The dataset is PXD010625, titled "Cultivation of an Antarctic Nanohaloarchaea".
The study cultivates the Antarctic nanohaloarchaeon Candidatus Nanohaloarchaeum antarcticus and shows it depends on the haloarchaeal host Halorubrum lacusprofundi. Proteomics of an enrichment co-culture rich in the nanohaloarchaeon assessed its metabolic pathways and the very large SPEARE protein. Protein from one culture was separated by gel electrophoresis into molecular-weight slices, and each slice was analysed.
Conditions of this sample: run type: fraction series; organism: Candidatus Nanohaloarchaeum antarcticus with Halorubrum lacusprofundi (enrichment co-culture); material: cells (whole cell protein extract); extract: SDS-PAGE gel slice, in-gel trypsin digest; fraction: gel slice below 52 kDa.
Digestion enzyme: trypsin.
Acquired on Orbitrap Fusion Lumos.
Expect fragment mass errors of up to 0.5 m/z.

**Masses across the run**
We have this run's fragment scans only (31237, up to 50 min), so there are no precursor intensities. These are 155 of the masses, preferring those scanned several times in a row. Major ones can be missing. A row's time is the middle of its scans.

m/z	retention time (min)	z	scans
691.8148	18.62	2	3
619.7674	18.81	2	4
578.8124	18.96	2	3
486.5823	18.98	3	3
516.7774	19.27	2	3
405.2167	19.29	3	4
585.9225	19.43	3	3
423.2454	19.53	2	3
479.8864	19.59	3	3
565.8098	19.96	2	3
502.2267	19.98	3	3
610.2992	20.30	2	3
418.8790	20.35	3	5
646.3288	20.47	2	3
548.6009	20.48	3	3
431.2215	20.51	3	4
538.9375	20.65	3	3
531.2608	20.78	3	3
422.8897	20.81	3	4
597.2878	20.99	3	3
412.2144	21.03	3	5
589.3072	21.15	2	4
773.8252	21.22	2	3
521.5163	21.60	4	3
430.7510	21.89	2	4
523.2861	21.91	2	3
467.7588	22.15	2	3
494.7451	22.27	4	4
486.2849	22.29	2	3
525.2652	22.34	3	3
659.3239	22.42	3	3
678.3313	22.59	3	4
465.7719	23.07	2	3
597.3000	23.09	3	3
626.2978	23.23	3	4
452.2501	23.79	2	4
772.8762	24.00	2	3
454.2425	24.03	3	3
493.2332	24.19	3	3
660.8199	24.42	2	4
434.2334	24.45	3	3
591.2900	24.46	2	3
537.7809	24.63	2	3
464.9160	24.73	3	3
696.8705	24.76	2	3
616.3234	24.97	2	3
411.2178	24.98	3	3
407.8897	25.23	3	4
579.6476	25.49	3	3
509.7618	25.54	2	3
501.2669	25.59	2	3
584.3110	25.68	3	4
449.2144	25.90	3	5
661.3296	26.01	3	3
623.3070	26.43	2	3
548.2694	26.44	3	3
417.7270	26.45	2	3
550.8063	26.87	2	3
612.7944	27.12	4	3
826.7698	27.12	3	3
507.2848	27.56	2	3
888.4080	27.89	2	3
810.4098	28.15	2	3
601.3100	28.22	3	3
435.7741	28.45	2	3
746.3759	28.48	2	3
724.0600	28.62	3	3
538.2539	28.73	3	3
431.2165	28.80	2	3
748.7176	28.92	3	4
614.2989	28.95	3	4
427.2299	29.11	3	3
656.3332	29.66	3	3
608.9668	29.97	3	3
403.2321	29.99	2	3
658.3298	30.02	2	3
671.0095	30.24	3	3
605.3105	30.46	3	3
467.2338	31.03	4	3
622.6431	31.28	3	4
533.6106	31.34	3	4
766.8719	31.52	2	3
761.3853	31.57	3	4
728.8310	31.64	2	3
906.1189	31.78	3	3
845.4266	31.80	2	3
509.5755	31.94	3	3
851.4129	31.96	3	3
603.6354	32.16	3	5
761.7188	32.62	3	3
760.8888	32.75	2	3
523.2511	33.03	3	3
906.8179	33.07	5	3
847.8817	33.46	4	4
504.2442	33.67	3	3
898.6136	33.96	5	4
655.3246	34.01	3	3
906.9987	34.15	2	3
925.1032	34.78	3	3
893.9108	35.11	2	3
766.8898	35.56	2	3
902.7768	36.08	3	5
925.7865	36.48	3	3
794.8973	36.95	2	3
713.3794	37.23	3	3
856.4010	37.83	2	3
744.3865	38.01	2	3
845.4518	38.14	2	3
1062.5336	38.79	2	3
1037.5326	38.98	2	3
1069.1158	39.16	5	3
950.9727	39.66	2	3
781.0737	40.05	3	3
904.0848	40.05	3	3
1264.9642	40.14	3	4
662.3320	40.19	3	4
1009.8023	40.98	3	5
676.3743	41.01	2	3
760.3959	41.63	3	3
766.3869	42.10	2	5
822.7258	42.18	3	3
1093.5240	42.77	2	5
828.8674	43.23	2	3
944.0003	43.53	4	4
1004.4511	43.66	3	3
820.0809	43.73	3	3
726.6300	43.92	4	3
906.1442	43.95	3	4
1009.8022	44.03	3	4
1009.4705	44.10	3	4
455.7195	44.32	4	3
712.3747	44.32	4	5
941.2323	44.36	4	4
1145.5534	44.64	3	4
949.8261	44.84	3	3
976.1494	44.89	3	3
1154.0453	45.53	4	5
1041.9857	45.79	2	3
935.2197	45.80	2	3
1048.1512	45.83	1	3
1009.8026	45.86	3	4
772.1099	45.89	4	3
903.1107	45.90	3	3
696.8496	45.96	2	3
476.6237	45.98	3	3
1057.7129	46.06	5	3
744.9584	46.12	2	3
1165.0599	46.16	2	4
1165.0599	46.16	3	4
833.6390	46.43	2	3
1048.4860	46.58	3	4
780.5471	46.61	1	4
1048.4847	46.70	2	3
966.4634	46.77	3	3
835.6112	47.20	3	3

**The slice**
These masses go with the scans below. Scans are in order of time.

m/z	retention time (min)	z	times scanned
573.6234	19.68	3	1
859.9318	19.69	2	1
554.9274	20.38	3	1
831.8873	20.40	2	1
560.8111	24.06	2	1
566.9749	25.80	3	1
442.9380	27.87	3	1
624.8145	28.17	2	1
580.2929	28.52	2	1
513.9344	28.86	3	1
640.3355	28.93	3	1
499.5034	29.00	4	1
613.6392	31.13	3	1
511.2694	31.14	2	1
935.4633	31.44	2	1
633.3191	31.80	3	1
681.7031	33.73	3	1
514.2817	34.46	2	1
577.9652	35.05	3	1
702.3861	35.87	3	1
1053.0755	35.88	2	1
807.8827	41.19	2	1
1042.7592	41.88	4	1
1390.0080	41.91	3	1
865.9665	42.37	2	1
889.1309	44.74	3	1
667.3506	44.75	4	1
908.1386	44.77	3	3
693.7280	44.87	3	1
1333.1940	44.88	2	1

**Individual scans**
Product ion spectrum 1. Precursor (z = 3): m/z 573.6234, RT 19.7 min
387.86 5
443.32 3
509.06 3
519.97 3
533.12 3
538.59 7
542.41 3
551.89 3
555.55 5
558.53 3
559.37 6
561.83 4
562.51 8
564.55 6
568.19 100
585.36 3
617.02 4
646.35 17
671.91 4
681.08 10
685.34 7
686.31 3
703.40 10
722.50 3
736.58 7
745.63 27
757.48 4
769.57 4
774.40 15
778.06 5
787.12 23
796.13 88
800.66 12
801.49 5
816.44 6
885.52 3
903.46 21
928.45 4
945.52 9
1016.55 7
Fragment assignments: y6 = 646.35 | y7 = 774.40 | y7^2+ = 387.86 | y8 = 903.46 | y9 = 1016.55 | y10^2+ = 559.37 | y12^2+ = 681.08 | y13^2+ = 745.63 | y14^2+ = 796.13 | b6 = 703.40 | b7 = 816.44 | b8 = 945.52 | b13^2+ = 722.50 | y8-H2O = 885.52 | b5-NH3 = 585.36 | b8-NH3 = 928.45 | b14^2+ or y14-H2O^2+ = 787.12
Putative peptide: KTEENTLEKANQGEK
ID confidence: 99%

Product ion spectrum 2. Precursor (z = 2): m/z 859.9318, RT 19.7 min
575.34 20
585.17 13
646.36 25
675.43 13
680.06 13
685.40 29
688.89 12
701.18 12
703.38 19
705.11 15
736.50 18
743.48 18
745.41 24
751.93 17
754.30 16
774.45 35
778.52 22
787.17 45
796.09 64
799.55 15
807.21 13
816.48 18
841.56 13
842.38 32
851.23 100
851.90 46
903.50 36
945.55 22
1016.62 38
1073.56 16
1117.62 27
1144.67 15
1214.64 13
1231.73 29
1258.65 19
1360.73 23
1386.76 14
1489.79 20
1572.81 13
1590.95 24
The same neutral mass as scan 1, at another charge and at about the same time. Recurring here: that scan's b7, b8, y6, y7, y8, y9, y13^2+ and y14^2+.
Fragment assignments: y5 = 575.34 | y6 = 646.36 | y7 = 774.45 | y8 = 903.50 | y9 = 1016.62 | y10 = 1117.62 | y11 = 1231.73 | y12 = 1360.73 | y13 = 1489.79 | y13^2+ = 745.41 | y14 = 1590.95 | y14^2+ = 796.09 | b6 = 703.38 | b7 = 816.48 | b8 = 945.55 | b9 = 1073.56 | b10 = 1144.67 | b11 = 1258.65 | b12 = 1386.76 | b14 = 1572.81 | y11-NH3 = 1214.64 | y13-H2O^2+ = 736.50 | b5-NH3 = 585.17 | b6-H2O = 685.40 | a6 = 675.43 | b14^2+ or y14-H2O^2+ = 787.17 | p-H2O^2+ = 851.23 | p-NH3^2+ = 851.90
Putative peptide: KTEENTLEKANQGEK
ID confidence: 99%

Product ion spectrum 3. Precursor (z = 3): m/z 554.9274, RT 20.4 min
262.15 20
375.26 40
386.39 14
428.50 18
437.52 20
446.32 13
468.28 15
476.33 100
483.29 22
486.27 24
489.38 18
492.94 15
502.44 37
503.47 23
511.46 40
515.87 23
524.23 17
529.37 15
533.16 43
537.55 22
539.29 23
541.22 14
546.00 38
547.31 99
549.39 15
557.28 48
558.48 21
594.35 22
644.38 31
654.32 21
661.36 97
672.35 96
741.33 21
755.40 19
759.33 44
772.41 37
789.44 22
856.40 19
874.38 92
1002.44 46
Fragment assignments: y2 = 262.15 | y3 = 375.26 | y4 = 476.33 | y5 = 547.31 | y6 = 661.36 | y7 = 789.44 | b4 = 486.27 | b5 = 557.28 | b6 = 672.35 | b7 = 759.33 | b8 = 874.38 | b8^2+ = 437.52 | b9 = 1002.44 | b11^2+ = 594.35 | y5-H2O = 529.37 | y7-H2O^2+ = 386.39 | b4-H2O = 468.28 | b5-H2O = 539.29 | b6-H2O = 654.32 | b7-H2O = 741.33 | b8-H2O = 856.40 | b9-H2O^2+ = 492.94 | b5 isotope = 558.48
Putative peptide: EREAADSDQNATISR
ID confidence: 99%

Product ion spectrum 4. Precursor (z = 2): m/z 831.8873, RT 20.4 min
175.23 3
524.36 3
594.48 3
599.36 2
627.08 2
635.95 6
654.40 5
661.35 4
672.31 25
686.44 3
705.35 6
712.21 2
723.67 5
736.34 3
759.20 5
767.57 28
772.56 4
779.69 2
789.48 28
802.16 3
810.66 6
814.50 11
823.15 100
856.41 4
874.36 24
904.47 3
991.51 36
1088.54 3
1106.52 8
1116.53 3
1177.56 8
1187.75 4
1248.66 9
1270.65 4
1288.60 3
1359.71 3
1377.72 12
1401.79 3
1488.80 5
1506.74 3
The same neutral mass as scan 3, in a different charge state and at about the same time. The peaks in common include that scan's b6, b8, y6 and y7.
Fragment assignments: y1 = 175.23 | y6 = 661.35 | y7 = 789.48 | y8 = 904.47 | y9 = 991.51 | y10 = 1106.52 | y11 = 1177.56 | y12 = 1248.66 | y13 = 1377.72 | y14^2+ = 767.57 | b6 = 672.31 | b8 = 874.36 | b10 = 1116.53 | b12 = 1288.60 | b13 = 1401.79 | b14 = 1488.80 | y7-NH3 = 772.56 | y13-H2O = 1359.71 | b6-H2O = 654.40 | b8-H2O = 856.41 | b12-H2O = 1270.65 | p-H2O^2+ = 823.15
Putative peptide: EREAADSDQNATISR
ID confidence: 99%

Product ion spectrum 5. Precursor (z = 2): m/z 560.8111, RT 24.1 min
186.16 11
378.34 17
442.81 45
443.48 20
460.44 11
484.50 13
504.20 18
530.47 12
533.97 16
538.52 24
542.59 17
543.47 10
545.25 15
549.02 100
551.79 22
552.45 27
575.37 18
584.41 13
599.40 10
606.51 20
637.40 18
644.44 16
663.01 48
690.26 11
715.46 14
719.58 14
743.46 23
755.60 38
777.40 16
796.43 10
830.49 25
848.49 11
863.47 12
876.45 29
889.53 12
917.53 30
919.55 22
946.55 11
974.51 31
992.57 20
Fragment assignments: y4 = 378.34 | y6 = 637.40 | y8 = 863.47 | b4 = 484.50 | b5 = 644.44 | b6 = 743.46 | b7 = 830.49 | b8 = 917.53 | b9 = 974.51 | y2-H2O = 186.16 | a6 = 715.46 | a8 = 889.53 | a9 = 946.55 | p-H2O^2+ = 551.79
Putative peptide: TRLIC[Carbamidomethyl]VSSGK
ID confidence: 99%

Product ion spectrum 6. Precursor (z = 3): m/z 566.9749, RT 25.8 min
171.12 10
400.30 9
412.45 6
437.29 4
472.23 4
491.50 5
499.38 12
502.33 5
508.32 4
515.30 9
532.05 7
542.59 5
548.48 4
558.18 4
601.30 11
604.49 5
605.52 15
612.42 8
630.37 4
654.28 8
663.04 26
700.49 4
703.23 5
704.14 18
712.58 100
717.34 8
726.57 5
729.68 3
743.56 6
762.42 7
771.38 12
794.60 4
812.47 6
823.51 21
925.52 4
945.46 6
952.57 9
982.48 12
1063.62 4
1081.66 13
Fragment assignments: -
Putative peptide: no confident match

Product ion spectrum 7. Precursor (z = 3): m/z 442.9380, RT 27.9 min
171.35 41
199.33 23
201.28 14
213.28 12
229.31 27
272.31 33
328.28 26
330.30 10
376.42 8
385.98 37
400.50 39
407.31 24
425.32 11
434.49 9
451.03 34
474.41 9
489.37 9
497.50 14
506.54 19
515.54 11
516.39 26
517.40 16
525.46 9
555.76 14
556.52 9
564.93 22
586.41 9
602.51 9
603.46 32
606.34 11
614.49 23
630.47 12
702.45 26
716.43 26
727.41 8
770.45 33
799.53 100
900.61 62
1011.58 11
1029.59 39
Fragment assignments: y3 = 376.42 | y4 = 489.37 | y5 = 603.46 | y6 = 702.45 | y7 = 799.53 | y7^2+ = 400.50 | y8 = 900.61 | y8^2+ = 451.03 | y9 = 1029.59 | y9^2+ = 515.54 | y10^2+ = 564.93 | y11^2+ = 614.49 | y5-NH3 = 586.41 | y9-H2O = 1011.58 | y9-H2O^2+ = 506.54
Putative peptide: VVVETPVNLTKK
ID confidence: 99%

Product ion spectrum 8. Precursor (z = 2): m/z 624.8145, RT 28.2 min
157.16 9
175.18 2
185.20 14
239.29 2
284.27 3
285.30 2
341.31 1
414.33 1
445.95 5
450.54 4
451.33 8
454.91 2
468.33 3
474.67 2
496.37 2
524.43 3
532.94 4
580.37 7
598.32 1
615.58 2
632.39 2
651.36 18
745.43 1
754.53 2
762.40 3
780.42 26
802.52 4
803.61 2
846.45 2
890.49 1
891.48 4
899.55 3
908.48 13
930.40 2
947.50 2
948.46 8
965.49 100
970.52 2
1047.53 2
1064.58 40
Fragment assignments: y1 = 175.18 | y5 = 651.36 | y6 = 780.42 | y7 = 908.48 | y7^2+ = 454.91 | y8 = 965.49 | y9 = 1064.58 | y9^2+ = 532.94 | b2 = 185.20 | b3 = 284.27 | b4 = 341.31 | y6-H2O = 762.40 | y7-H2O = 890.49 | y7-NH3 = 891.48 | y7-H2O^2+ = 445.95 | y8-H2O = 947.50 | y8-NH3 = 948.46 | y9-NH3 = 1047.53 | a2 or y1-H2O = 157.16
Putative peptide: ALVGQEAEFER
ID confidence: 99%

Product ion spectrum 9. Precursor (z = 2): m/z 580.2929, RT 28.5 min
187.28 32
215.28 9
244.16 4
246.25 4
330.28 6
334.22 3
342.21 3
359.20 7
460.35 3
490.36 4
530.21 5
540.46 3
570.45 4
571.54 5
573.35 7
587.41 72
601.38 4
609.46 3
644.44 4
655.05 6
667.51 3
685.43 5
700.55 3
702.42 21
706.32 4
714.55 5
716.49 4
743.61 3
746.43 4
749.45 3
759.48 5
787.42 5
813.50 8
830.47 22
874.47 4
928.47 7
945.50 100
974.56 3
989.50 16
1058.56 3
Fragment assignments: y2 = 246.25 | y3 = 359.20 | y4 = 490.36 | y5 = 587.41 | y6 = 702.42 | y7 = 830.47 | y8 = 945.50 | y9 = 1058.56 | b2 = 215.28 | b3 = 330.28 | b5 = 573.35 | y3-NH3 = 342.21 | y5-NH3 = 570.45 | y6-NH3 = 685.43 | y7-NH3 = 813.50 | y8-NH3 = 928.47 | a2 = 187.28 | p-H2O^2+ = 571.54
Putative peptide: TLDQDPMLAR
ID confidence: 99%

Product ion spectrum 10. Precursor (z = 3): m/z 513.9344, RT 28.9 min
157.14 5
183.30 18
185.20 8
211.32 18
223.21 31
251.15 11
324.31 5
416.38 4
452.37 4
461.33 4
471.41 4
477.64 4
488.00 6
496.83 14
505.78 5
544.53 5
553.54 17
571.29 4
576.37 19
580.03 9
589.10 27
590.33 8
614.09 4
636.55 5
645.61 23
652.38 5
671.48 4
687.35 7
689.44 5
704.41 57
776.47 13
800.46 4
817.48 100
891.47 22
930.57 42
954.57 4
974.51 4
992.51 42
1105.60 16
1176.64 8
Fragment assignments: -
Putative peptide: unidentified

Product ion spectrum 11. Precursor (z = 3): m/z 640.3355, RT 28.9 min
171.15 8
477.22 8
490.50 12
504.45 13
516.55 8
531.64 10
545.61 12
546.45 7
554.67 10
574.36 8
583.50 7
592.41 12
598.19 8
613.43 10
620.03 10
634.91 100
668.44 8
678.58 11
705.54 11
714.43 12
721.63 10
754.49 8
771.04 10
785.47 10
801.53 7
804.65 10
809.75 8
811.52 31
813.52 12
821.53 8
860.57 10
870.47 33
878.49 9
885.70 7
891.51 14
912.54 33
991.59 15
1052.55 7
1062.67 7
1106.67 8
Fragment assignments: y6 = 754.49 | y7 = 811.52 | y8 = 912.54 | y10 = 1106.67 | y17^3+ = 592.41 | b8 = 714.43 | b9 = 813.52 | b10 = 870.47 | b11^2+ = 504.45 | b12^2+ = 554.67 | b13^2+ = 583.50 | b15^2+ = 721.63 | b16^2+ = 771.04 | y9-H2O^2+ = 516.55 | y5-NH3 or b13-H2O^2+ = 574.36
Putative peptide: GSRPSTAGVGHTGYLVFGR
ID confidence: 99%

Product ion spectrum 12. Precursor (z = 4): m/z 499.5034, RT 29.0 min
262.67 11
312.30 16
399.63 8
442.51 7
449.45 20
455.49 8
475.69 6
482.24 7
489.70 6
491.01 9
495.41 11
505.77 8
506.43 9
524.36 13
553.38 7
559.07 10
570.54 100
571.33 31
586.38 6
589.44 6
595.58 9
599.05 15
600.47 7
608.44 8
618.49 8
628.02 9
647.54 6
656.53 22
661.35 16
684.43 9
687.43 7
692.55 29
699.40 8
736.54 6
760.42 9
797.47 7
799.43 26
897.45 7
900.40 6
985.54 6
Fragment assignments: y2 = 312.30 | y4 = 524.36 | y4^2+ = 262.67 | y5 = 661.35 | y6 = 760.42 | y7 = 897.45 | y7^2+ = 449.45 | y8^2+ = 505.77 | y9^2+ = 599.05 | y9^3+ = 399.63 | y10^2+ = 656.53 | y11^3+ = 475.69 | y14^3+ = 570.54 | b6 = 684.43 | b7 = 799.43 | b8 = 985.54 | b10^2+ = 618.49 | b12^2+ = 736.54 | y10-H2O^2+ = 647.54 | b5-H2O = 553.38 | p-H2O^4+ = 495.41
Putative peptide: ERVGEIDWLHVHPDHR
ID confidence: 99%

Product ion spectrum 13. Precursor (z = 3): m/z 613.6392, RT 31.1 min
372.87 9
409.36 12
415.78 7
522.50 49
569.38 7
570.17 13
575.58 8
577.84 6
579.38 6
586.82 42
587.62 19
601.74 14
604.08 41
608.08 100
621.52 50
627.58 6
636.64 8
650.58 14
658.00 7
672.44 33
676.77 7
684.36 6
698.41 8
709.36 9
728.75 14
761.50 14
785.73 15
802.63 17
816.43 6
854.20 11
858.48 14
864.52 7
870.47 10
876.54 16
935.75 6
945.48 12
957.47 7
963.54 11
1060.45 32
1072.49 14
Fragment assignments: -
Putative peptide: no confident match

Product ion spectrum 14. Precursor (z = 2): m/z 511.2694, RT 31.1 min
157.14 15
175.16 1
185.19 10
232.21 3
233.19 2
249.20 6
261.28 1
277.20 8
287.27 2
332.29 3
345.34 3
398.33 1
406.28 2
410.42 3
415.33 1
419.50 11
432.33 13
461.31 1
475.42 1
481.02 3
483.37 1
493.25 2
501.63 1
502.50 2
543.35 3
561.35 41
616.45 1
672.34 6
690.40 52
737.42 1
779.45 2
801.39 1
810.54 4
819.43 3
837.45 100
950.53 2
Fragment assignments: y1 = 175.16 | y2 = 232.21 | y3 = 345.34 | y4 = 432.33 | y5 = 561.35 | y6 = 690.40 | y7 = 837.45 | y7^2+ = 419.50 | b2 = 185.19 | b3 = 332.29 | b4 = 461.31 | y5-H2O = 543.35 | y6-H2O = 672.34 | y7-H2O = 819.43 | y7-H2O^2+ = 410.42 | y1-H2O or a2 = 157.14 | p-H2O^2+ = 502.50
Putative peptide: ALFEESLGR
ID confidence: 99%

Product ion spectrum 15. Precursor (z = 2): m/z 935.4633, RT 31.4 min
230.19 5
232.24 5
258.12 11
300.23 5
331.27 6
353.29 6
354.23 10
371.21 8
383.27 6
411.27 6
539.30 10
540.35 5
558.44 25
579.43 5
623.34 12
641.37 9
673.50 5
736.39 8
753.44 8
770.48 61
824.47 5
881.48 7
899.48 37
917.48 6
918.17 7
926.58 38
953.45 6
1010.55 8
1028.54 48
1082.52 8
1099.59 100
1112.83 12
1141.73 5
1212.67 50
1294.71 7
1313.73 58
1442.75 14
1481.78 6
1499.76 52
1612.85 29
Fragment assignments: y2 = 232.24 | y3 = 331.27 | y5 = 558.44 | y6 = 673.50 | y7 = 770.48 | y8 = 899.48 | y9 = 1028.54 | y10 = 1099.59 | y11 = 1212.67 | y12 = 1313.73 | y13 = 1442.75 | y14 = 1499.76 | y15 = 1612.85 | b2 = 258.12 | b3 = 371.21 | y8-H2O = 881.48 | y9-H2O = 1010.55 | y14-H2O = 1481.78 | b3-H2O = 353.29 | b3-NH3 = 354.23 | b4-NH3 = 411.27 | b5-H2O = 539.30 | b6-NH3 = 641.37 | b8-H2O = 824.47 | b9-H2O = 953.45 | b12-H2O = 1294.71 | a2 = 230.19 | p-H2O^2+ = 926.58
Putative peptide: QELGETLAEEPDQVVGR
ID confidence: 99%

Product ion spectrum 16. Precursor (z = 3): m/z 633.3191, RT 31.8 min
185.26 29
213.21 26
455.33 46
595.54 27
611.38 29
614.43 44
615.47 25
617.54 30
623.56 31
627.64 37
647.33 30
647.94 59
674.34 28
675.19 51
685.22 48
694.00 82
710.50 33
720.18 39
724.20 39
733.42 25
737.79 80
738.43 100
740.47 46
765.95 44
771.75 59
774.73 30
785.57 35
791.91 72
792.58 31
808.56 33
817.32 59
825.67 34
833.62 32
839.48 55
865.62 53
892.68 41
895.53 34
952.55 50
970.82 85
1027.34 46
Fragment assignments: y5 = 617.54 | y7 = 833.62 | y12^2+ = 694.00 | y14^2+ = 791.91 | y15^2+ = 865.62 | b8^2+ = 455.33 | p-H2O^3+ = 627.64
Putative peptide: APFPVPYHGVSEEEALR
ID confidence: 90%

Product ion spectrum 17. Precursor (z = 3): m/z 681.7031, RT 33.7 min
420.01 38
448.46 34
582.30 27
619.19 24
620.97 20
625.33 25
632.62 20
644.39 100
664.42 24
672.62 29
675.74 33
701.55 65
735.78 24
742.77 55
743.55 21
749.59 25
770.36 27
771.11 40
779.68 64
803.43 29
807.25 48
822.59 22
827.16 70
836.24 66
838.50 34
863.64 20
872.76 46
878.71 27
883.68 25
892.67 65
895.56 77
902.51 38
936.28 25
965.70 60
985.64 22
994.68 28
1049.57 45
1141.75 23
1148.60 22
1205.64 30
Fragment assignments: y7 = 701.55 | y8 = 838.50 | y8^2+ = 420.01 | y9 = 895.56 | y9^2+ = 448.46 | y10 = 994.68 | y11 = 1141.75 | y12^2+ = 620.97 | y14^2+ = 742.77 | y15^2+ = 807.25 | y16^2+ = 872.76 | y16^3+ = 582.30 | y17^3+ = 625.33 | y18^2+ = 965.70 | b7 = 803.43 | b8 = 902.51 | b9 = 1049.57 | b10 = 1148.60 | b11 = 1205.64 | b14^2+ = 735.78 | b15^2+ = 779.68 | b16^2+ = 836.24 | b17^2+ = 892.67 | y16-H2O^2+ = 863.64 | b15-H2O^2+ = 770.36 | b16-H2O^2+ = 827.16 | b17-H2O^2+ = 883.68 | y6 or y18^3+ = 644.39 | p-H2O^3+ = 675.74
Putative peptide: LGEMEKDVFVGHGASLLLK
ID confidence: 99%

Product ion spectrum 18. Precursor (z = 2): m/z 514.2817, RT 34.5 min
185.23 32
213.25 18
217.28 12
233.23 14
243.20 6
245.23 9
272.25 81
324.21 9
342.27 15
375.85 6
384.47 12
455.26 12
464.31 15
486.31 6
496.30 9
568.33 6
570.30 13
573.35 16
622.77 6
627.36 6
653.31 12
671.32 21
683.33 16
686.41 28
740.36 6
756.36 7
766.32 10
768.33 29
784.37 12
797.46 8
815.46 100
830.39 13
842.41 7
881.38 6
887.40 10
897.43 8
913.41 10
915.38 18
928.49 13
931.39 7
Fragment assignments: y2 = 272.25 | y4 = 573.35 | y5 = 686.41 | y6 = 815.46 | y7 = 928.49 | b2 = 213.25 | b3 = 342.27 | b4 = 455.26 | b6 = 756.36 | y6-H2O = 797.46 | b3-H2O = 324.21 | a2 = 185.23
Putative peptide: VIELWDPR
ID confidence: 99%

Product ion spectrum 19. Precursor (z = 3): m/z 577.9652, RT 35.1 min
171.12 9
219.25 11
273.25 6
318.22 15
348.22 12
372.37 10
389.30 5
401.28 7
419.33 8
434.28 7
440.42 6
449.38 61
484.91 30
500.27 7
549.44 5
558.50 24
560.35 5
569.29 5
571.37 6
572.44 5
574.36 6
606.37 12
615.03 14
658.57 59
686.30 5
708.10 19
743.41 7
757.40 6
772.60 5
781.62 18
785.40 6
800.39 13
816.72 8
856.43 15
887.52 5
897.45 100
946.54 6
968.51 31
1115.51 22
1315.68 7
Fragment assignments: y4 = 434.28 | y6 = 606.37 | y7 = 743.41 | y7^2+ = 372.37 | y8 = 800.39 | y9 = 897.45 | y9^2+ = 449.38 | y10 = 968.51 | y10^2+ = 484.91 | y11 = 1115.51 | y11^2+ = 558.50 | y12^2+ = 615.03 | y13 = 1315.68 | y13^2+ = 658.57 | y14^2+ = 708.10 | y15^2+ = 781.62 | y16^2+ = 816.72 | b2 = 171.12 | b3 = 318.22 | y9-H2O^2+ = 440.42 | y15-H2O^2+ = 772.60 | a4 = 389.30
Putative peptide: VAFVSLFAPGHGDTSAR
ID confidence: 99%

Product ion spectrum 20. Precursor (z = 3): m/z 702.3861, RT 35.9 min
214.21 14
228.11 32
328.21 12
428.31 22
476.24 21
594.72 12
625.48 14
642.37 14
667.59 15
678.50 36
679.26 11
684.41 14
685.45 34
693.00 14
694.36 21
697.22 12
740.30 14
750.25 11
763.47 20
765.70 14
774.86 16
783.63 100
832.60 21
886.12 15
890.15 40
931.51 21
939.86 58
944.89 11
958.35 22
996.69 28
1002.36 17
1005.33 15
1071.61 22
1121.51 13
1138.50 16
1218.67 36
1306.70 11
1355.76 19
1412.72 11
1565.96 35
Fragment assignments: y4 = 428.31 | y10 = 1071.61 | y11 = 1218.67 | y12 = 1355.76 | y12^2+ = 678.50 | y14 = 1565.96 | y14^2+ = 783.63 | y16^2+ = 890.15 | y17^2+ = 939.86 | y18^2+ = 996.69 | b2 = 228.11
Putative peptide: INVNVPIHFLNEESAPAIK
ID confidence: 99%

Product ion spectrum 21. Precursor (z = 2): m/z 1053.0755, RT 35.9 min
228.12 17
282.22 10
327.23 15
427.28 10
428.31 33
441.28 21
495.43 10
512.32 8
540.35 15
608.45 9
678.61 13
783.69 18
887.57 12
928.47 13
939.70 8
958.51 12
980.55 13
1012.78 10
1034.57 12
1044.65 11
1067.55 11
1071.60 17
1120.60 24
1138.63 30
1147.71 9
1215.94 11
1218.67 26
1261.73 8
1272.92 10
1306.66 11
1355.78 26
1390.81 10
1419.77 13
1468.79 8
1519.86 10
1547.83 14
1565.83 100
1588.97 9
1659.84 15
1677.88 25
The same neutral mass as scan 20, at another charge and at about the same time. Shared peaks include that scan's y4, y10, y11, y12, y12^2+, y14, y14^2+ and y17^2+.
Fragment assignments: y4 = 428.31 | y9 = 958.51 | y10 = 1071.60 | y11 = 1218.67 | y12 = 1355.78 | y12^2+ = 678.61 | y13 = 1468.79 | y14 = 1565.83 | y14^2+ = 783.69 | y17^2+ = 939.70 | b2 = 228.12 | b3 = 327.23 | b4 = 441.28 | b5 = 540.35 | b8 = 887.57 | b9 = 1034.57 | b10 = 1147.71 | b11 = 1261.73 | b12 = 1390.81 | b13 = 1519.86 | b15 = 1677.88 | y14-H2O = 1547.83 | b15-H2O = 1659.84 | a5 = 512.32
Putative peptide: INVNVPIHFLNEESAPAIK
ID confidence: 99%

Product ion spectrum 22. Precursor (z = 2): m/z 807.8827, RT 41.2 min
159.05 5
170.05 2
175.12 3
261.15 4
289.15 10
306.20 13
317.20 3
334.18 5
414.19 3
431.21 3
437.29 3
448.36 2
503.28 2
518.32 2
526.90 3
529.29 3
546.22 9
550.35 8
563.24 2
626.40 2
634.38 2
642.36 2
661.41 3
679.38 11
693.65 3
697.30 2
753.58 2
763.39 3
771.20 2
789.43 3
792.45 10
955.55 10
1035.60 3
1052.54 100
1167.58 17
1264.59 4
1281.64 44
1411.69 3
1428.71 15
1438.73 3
Fragment assignments: y1 = 175.12 | y3 = 437.29 | y4 = 550.35 | y5 = 679.38 | y6 = 792.45 | y7 = 955.55 | y8 = 1052.54 | y8^2+ = 526.90 | y9 = 1167.58 | y10 = 1281.64 | y11 = 1428.71 | b2 = 334.18 | b3 = 448.36 | b4 = 563.24 | y5-H2O = 661.41 | y8-NH3 = 1035.60 | y10-NH3 = 1264.59 | y11-NH3 = 1411.69 | b2-NH3 = 317.20 | b3-NH3 = 431.21 | b4-NH3 = 546.22 | b5-H2O = 642.36 | a2 = 306.20
Putative peptide: WFNDPYIELFDR
ID confidence: 99%

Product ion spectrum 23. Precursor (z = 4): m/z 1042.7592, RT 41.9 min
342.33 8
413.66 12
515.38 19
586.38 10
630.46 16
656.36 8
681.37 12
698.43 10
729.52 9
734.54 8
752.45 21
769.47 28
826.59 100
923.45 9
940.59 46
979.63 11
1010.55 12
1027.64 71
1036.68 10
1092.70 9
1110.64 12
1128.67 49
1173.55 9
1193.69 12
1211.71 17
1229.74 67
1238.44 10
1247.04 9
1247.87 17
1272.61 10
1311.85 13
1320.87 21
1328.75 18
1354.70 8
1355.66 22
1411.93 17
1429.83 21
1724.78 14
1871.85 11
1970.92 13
Fragment assignments: y4 = 515.38 | y5 = 630.46 | y6 = 729.52 | y7 = 826.59 | y8 = 940.59 | y9 = 1027.64 | y10 = 1128.67 | y11 = 1229.74 | y12 = 1328.75 | y13 = 1429.83 | y37^2+ = 1970.92 | b3 = 342.33 | b7 = 698.43 | b8 = 769.47 | b10 = 979.63 | b11 = 1110.64 | b13 = 1354.70 | b14^2+ = 734.54 | b25^2+ = 1320.87 | b7-NH3 = 681.37 | b8-NH3 = 752.45 | b11-H2O = 1092.70 | y18^2+ or y9-NH3 = 1010.55 | y11-H2O or a12 = 1211.71 | b24-H2O^2+ or b24-NH3^2+ = 1238.44 | b25-H2O^2+ or y12-NH3 = 1311.85 | b27-H2O^2+ or y13-H2O = 1411.93
Putative peptide: IDLAGNNAPIMEDIGSSLAEHNDDFVTVTTSNPVDLLNR
ID confidence: 99%

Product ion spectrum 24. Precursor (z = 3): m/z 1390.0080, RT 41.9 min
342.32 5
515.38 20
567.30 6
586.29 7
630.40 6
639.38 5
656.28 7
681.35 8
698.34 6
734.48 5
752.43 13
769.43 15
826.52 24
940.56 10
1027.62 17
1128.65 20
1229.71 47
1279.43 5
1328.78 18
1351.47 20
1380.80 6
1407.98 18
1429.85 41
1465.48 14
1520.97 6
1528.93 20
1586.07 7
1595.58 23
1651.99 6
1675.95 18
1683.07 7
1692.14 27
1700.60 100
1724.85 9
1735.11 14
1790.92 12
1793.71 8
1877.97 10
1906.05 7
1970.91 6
The same neutral mass as scan 23, in a different charge state and at about the same time. Shared peaks include scan 23's y7, y8, y9, y10, y11, y12, y13 and y37^2+.
Fragment assignments: y4 = 515.38 | y5 = 630.40 | y7 = 826.52 | y8 = 940.56 | y9 = 1027.62 | y10 = 1128.65 | y11 = 1229.71 | y12 = 1328.78 | y13 = 1429.85 | y14 = 1528.93 | y15 = 1675.95 | y16 = 1790.92 | y17 = 1906.05 | y23^2+ = 1279.43 | y25^2+ = 1351.47 | y26^2+ = 1407.98 | y27^2+ = 1465.48 | y29^2+ = 1595.58 | y30^2+ = 1651.99 | y31^2+ = 1700.60 | y37^2+ = 1970.91 | b3 = 342.32 | b7 = 698.34 | b8 = 769.43 | b14^2+ = 734.48 | b6-NH3 = 567.30 | b7-NH3 = 681.35 | b8-NH3 = 752.43
Putative peptide: IDLAGNNAPIMEDIGSSLAEHNDDFVTVTTSNPVDLLNR
ID confidence: 99%

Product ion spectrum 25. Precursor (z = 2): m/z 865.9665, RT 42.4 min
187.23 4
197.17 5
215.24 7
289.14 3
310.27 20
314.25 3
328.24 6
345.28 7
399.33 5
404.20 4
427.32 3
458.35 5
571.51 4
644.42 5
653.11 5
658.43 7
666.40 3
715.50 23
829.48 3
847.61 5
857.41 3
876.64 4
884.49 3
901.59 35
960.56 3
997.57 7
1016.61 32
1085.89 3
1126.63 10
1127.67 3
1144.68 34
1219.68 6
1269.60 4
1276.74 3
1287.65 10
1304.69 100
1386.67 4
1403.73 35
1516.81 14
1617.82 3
Fragment assignments: y3 = 345.28 | y4 = 458.35 | y5 = 571.51 | y6 = 658.43 | y8 = 901.59 | y9 = 1016.61 | y10 = 1144.68 | y11 = 1304.69 | y11^2+ = 653.11 | y12 = 1403.73 | y13 = 1516.81 | y14 = 1617.82 | b2 = 215.24 | b4 = 427.32 | y8-NH3 = 884.49 | y10-H2O = 1126.63 | y11-NH3 = 1287.65 | b2-H2O = 197.17 | b3-H2O = 310.27 | a2 = 187.23 | a4 = 399.33 | y7 or b6 = 715.50
Putative peptide: ITLVC[Carbamidomethyl]QDWGSLLGLR
ID confidence: 99%

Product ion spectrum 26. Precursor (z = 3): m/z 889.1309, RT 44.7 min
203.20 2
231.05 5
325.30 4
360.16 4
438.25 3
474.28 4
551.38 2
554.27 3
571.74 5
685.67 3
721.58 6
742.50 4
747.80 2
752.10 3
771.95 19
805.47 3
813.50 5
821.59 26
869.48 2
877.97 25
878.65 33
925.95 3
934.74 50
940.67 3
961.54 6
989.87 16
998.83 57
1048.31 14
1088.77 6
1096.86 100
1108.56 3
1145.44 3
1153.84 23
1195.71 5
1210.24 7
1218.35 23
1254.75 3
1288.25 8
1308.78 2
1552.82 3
Fragment assignments: y10^2+ = 571.74 | y13^2+ = 721.58 | y14^2+ = 771.95 | y15^2+ = 821.59 | y16^2+ = 877.97 | y17^2+ = 934.74 | y18^2+ = 998.83 | y19^2+ = 1048.31 | y20^2+ = 1096.86 | y21^2+ = 1153.84 | y22^2+ = 1218.35 | b2 = 231.05 | b3 = 360.16 | b4 = 474.28 | y11-NH3 = 1254.75 | b5-NH3 = 554.27 | a2 = 203.20 | y18-H2O^2+ or y18-NH3^2+ = 989.87
Putative peptide: TEENPVQILVTAVENAAPREETVR
ID confidence: 99%

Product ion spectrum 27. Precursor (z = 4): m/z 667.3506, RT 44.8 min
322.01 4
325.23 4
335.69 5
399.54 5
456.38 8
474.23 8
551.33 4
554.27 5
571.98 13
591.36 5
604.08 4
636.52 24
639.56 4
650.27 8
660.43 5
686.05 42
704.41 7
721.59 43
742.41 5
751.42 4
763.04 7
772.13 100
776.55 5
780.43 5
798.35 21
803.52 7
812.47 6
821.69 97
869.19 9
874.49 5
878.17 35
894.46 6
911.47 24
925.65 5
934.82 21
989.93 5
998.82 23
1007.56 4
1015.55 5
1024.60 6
Fragment assignments: y10^2+ = 571.98 | y11^2+ = 636.52 | y12^2+ = 686.05 | y13^2+ = 721.59 | y14^2+ = 772.13 | y15^2+ = 821.69 | y16^2+ = 878.17 | y17^2+ = 934.82 | y18^2+ = 998.82 | b4 = 474.23 | b7 = 798.35 | b8 = 911.47 | b9 = 1024.60 | y16-H2O^2+ = 869.19 | b5-NH3 = 554.27 | b7-H2O = 780.43 | b8-NH3 = 894.46 | b9-NH3 = 1007.56
Putative peptide: TEENPVQILVTAVENAAPREETVR isolated at M+1
ID confidence: 90%

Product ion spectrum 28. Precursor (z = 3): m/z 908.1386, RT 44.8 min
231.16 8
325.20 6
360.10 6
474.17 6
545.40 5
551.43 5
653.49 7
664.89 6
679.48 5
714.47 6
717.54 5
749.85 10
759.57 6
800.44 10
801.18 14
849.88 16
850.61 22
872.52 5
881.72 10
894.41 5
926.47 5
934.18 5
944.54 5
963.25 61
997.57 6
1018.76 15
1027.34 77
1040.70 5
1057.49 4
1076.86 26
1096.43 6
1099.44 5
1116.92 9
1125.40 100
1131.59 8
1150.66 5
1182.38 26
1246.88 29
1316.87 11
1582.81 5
Fragment assignments: y11^2+ = 664.89 | y12^2+ = 714.47 | y13^2+ = 749.85 | y14^2+ = 800.44 | y15^2+ = 849.88 | y17^2+ = 963.25 | y18^2+ = 1027.34 | y19^2+ = 1076.86 | y20^2+ = 1125.40 | y21^2+ = 1182.38 | y22^2+ = 1246.88 | b2 = 231.16 | b3 = 360.10 | b4 = 474.17 | y7-NH3 = 926.47 | y8-NH3 = 997.57 | y14-NH3 = 1582.81 | y20-NH3^2+ = 1116.92 | b8-NH3 = 894.41 | b17-H2O^2+ = 881.72
Putative peptide: TEENPVQILVTAVENAAPREE[Carbamidomethyl]TVR
ID confidence: 15%
Next best: TEENPVQILVTAVENAAPRE[Carbamidomethyl]ETVR (15%); anything else (70%)

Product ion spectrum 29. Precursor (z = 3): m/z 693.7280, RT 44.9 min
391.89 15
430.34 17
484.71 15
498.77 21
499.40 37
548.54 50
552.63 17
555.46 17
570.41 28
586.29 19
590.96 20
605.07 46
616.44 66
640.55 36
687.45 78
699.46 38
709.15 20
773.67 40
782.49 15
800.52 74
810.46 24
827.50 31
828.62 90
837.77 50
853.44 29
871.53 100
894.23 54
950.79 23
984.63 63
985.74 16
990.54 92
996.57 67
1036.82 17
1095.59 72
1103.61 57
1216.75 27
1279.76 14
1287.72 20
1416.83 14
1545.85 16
Fragment assignments: y4 = 430.34 | y5 = 616.44 | y6 = 687.45 | y7 = 800.52 | y8 = 871.53 | y9 = 984.63 | y19^2+ = 990.54 | b10 = 996.57 | b10^2+ = 498.77 | b11 = 1095.59 | b11^2+ = 548.54 | b12^2+ = 605.07 | b13 = 1279.76 | b13^2+ = 640.55 | y7-H2O = 782.49 | b8-H2O = 810.46 | y9 isotope = 985.74
Putative peptide: VAERN[Deamidated]GLSPAVLALAWALAR
ID confidence: 75%
Next best: anything else (25%)

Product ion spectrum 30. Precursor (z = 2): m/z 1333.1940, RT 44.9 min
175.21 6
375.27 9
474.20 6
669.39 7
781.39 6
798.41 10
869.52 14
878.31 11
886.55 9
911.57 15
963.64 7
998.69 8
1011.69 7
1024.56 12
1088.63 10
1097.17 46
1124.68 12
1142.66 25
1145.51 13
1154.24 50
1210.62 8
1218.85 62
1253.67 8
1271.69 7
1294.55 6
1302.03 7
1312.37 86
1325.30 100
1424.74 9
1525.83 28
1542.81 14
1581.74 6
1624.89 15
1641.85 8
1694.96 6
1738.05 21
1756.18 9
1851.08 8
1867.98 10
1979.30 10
Same neutral mass as scan 26, at another charge and at about the same time. Recurring here: scan 26's b4, y16^2+ and y18^2+.
Fragment assignments: y1 = 175.21 | y3 = 375.27 | y7 = 886.55 | y10 = 1142.66 | y11 = 1271.69 | y14 = 1542.81 | y15 = 1641.85 | y16^2+ = 878.31 | y17 = 1867.98 | y18^2+ = 998.69 | b4 = 474.20 | b7 = 798.41 | b8 = 911.57 | b9 = 1024.56 | y7-NH3 = 869.52 | y9-NH3 = 1011.69 | y10-H2O = 1124.68 | y11-H2O = 1253.67 | y13-NH3 = 1424.74 | y14-NH3 = 1525.83 | y15-NH3 = 1624.89 | y16-NH3 = 1738.05 | y17-NH3 = 1851.08 | b7-NH3 = 781.39
Putative peptide: TEENPVQILVTAVENAAPREETVR
ID confidence: 90%

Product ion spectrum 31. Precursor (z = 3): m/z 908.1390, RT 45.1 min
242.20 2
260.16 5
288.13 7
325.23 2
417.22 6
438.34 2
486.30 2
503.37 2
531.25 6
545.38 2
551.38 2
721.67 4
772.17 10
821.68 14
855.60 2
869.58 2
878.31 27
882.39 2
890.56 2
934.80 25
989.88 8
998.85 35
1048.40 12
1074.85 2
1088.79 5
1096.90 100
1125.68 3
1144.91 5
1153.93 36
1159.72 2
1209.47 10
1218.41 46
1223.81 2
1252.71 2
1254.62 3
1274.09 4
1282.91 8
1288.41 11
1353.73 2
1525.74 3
Fragment assignments: y13^2+ = 721.67 | y14^2+ = 772.17 | y15^2+ = 821.68 | y16^2+ = 878.31 | y17^2+ = 934.80 | y18^2+ = 998.85 | y19^2+ = 1048.40 | y20^2+ = 1096.90 | y21^2+ = 1153.93 | y22^2+ = 1218.41 | b2 = 288.13 | b3 = 417.22 | b4 = 531.25 | y4-H2O = 486.30 | y10-NH3 = 1125.68 | y11-NH3 = 1254.62 | y14-NH3 = 1525.74 | y22-H2O^2+ = 1209.47 | a2 = 260.16
Putative peptide: TE[Carbamidomethyl]ENPVQILVTAVENAAPREETVR
ID confidence: 20%
Next best: [Carbamidomethyl]-TEENPVQILVTAVENAAPREETVR (20%); anything else (60%)

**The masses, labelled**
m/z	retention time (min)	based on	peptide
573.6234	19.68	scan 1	KTEENTLEKANQGEK
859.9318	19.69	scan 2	KTEENTLEKANQGEK
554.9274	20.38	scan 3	EREAADSDQNATISR
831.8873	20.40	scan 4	EREAADSDQNATISR
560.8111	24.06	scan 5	TRLIC[Carbamidomethyl]VSSGK
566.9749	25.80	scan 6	not assigned
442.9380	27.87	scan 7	VVVETPVNLTKK
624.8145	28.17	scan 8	ALVGQEAEFER
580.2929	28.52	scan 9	TLDQDPMLAR
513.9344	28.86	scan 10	not assigned
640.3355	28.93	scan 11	GSRPSTAGVGHTGYLVFGR
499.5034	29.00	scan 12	ERVGEIDWLHVHPDHR
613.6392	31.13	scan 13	not assigned
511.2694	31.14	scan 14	ALFEESLGR
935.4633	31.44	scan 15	QELGETLAEEPDQVVGR
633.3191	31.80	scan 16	APFPVPYHGVSEEEALR
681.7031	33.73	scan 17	LGEMEKDVFVGHGASLLLK
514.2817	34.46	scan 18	VIELWDPR
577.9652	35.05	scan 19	VAFVSLFAPGHGDTSAR
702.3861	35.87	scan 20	INVNVPIHFLNEESAPAIK
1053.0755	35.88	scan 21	INVNVPIHFLNEESAPAIK
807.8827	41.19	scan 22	WFNDPYIELFDR
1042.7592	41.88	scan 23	IDLAGNNAPIMEDIGSSLAEHNDDFVTVTTSNPVDLLNR
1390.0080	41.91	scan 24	IDLAGNNAPIMEDIGSSLAEHNDDFVTVTTSNPVDLLNR
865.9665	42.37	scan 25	ITLVC[Carbamidomethyl]QDWGSLLGLR
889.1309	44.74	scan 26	TEENPVQILVTAVENAAPREETVR
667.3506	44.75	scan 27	TEENPVQILVTAVENAAPREETVR isolated at M+1
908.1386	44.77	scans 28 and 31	TE[Carbamidomethyl]ENPVQILVTAVENAAPREETVR (only a guess)
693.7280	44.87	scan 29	VAERN[Deamidated]GLSPAVLALAWALAR (uncertain)
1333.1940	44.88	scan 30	TEENPVQILVTAVENAAPREETVR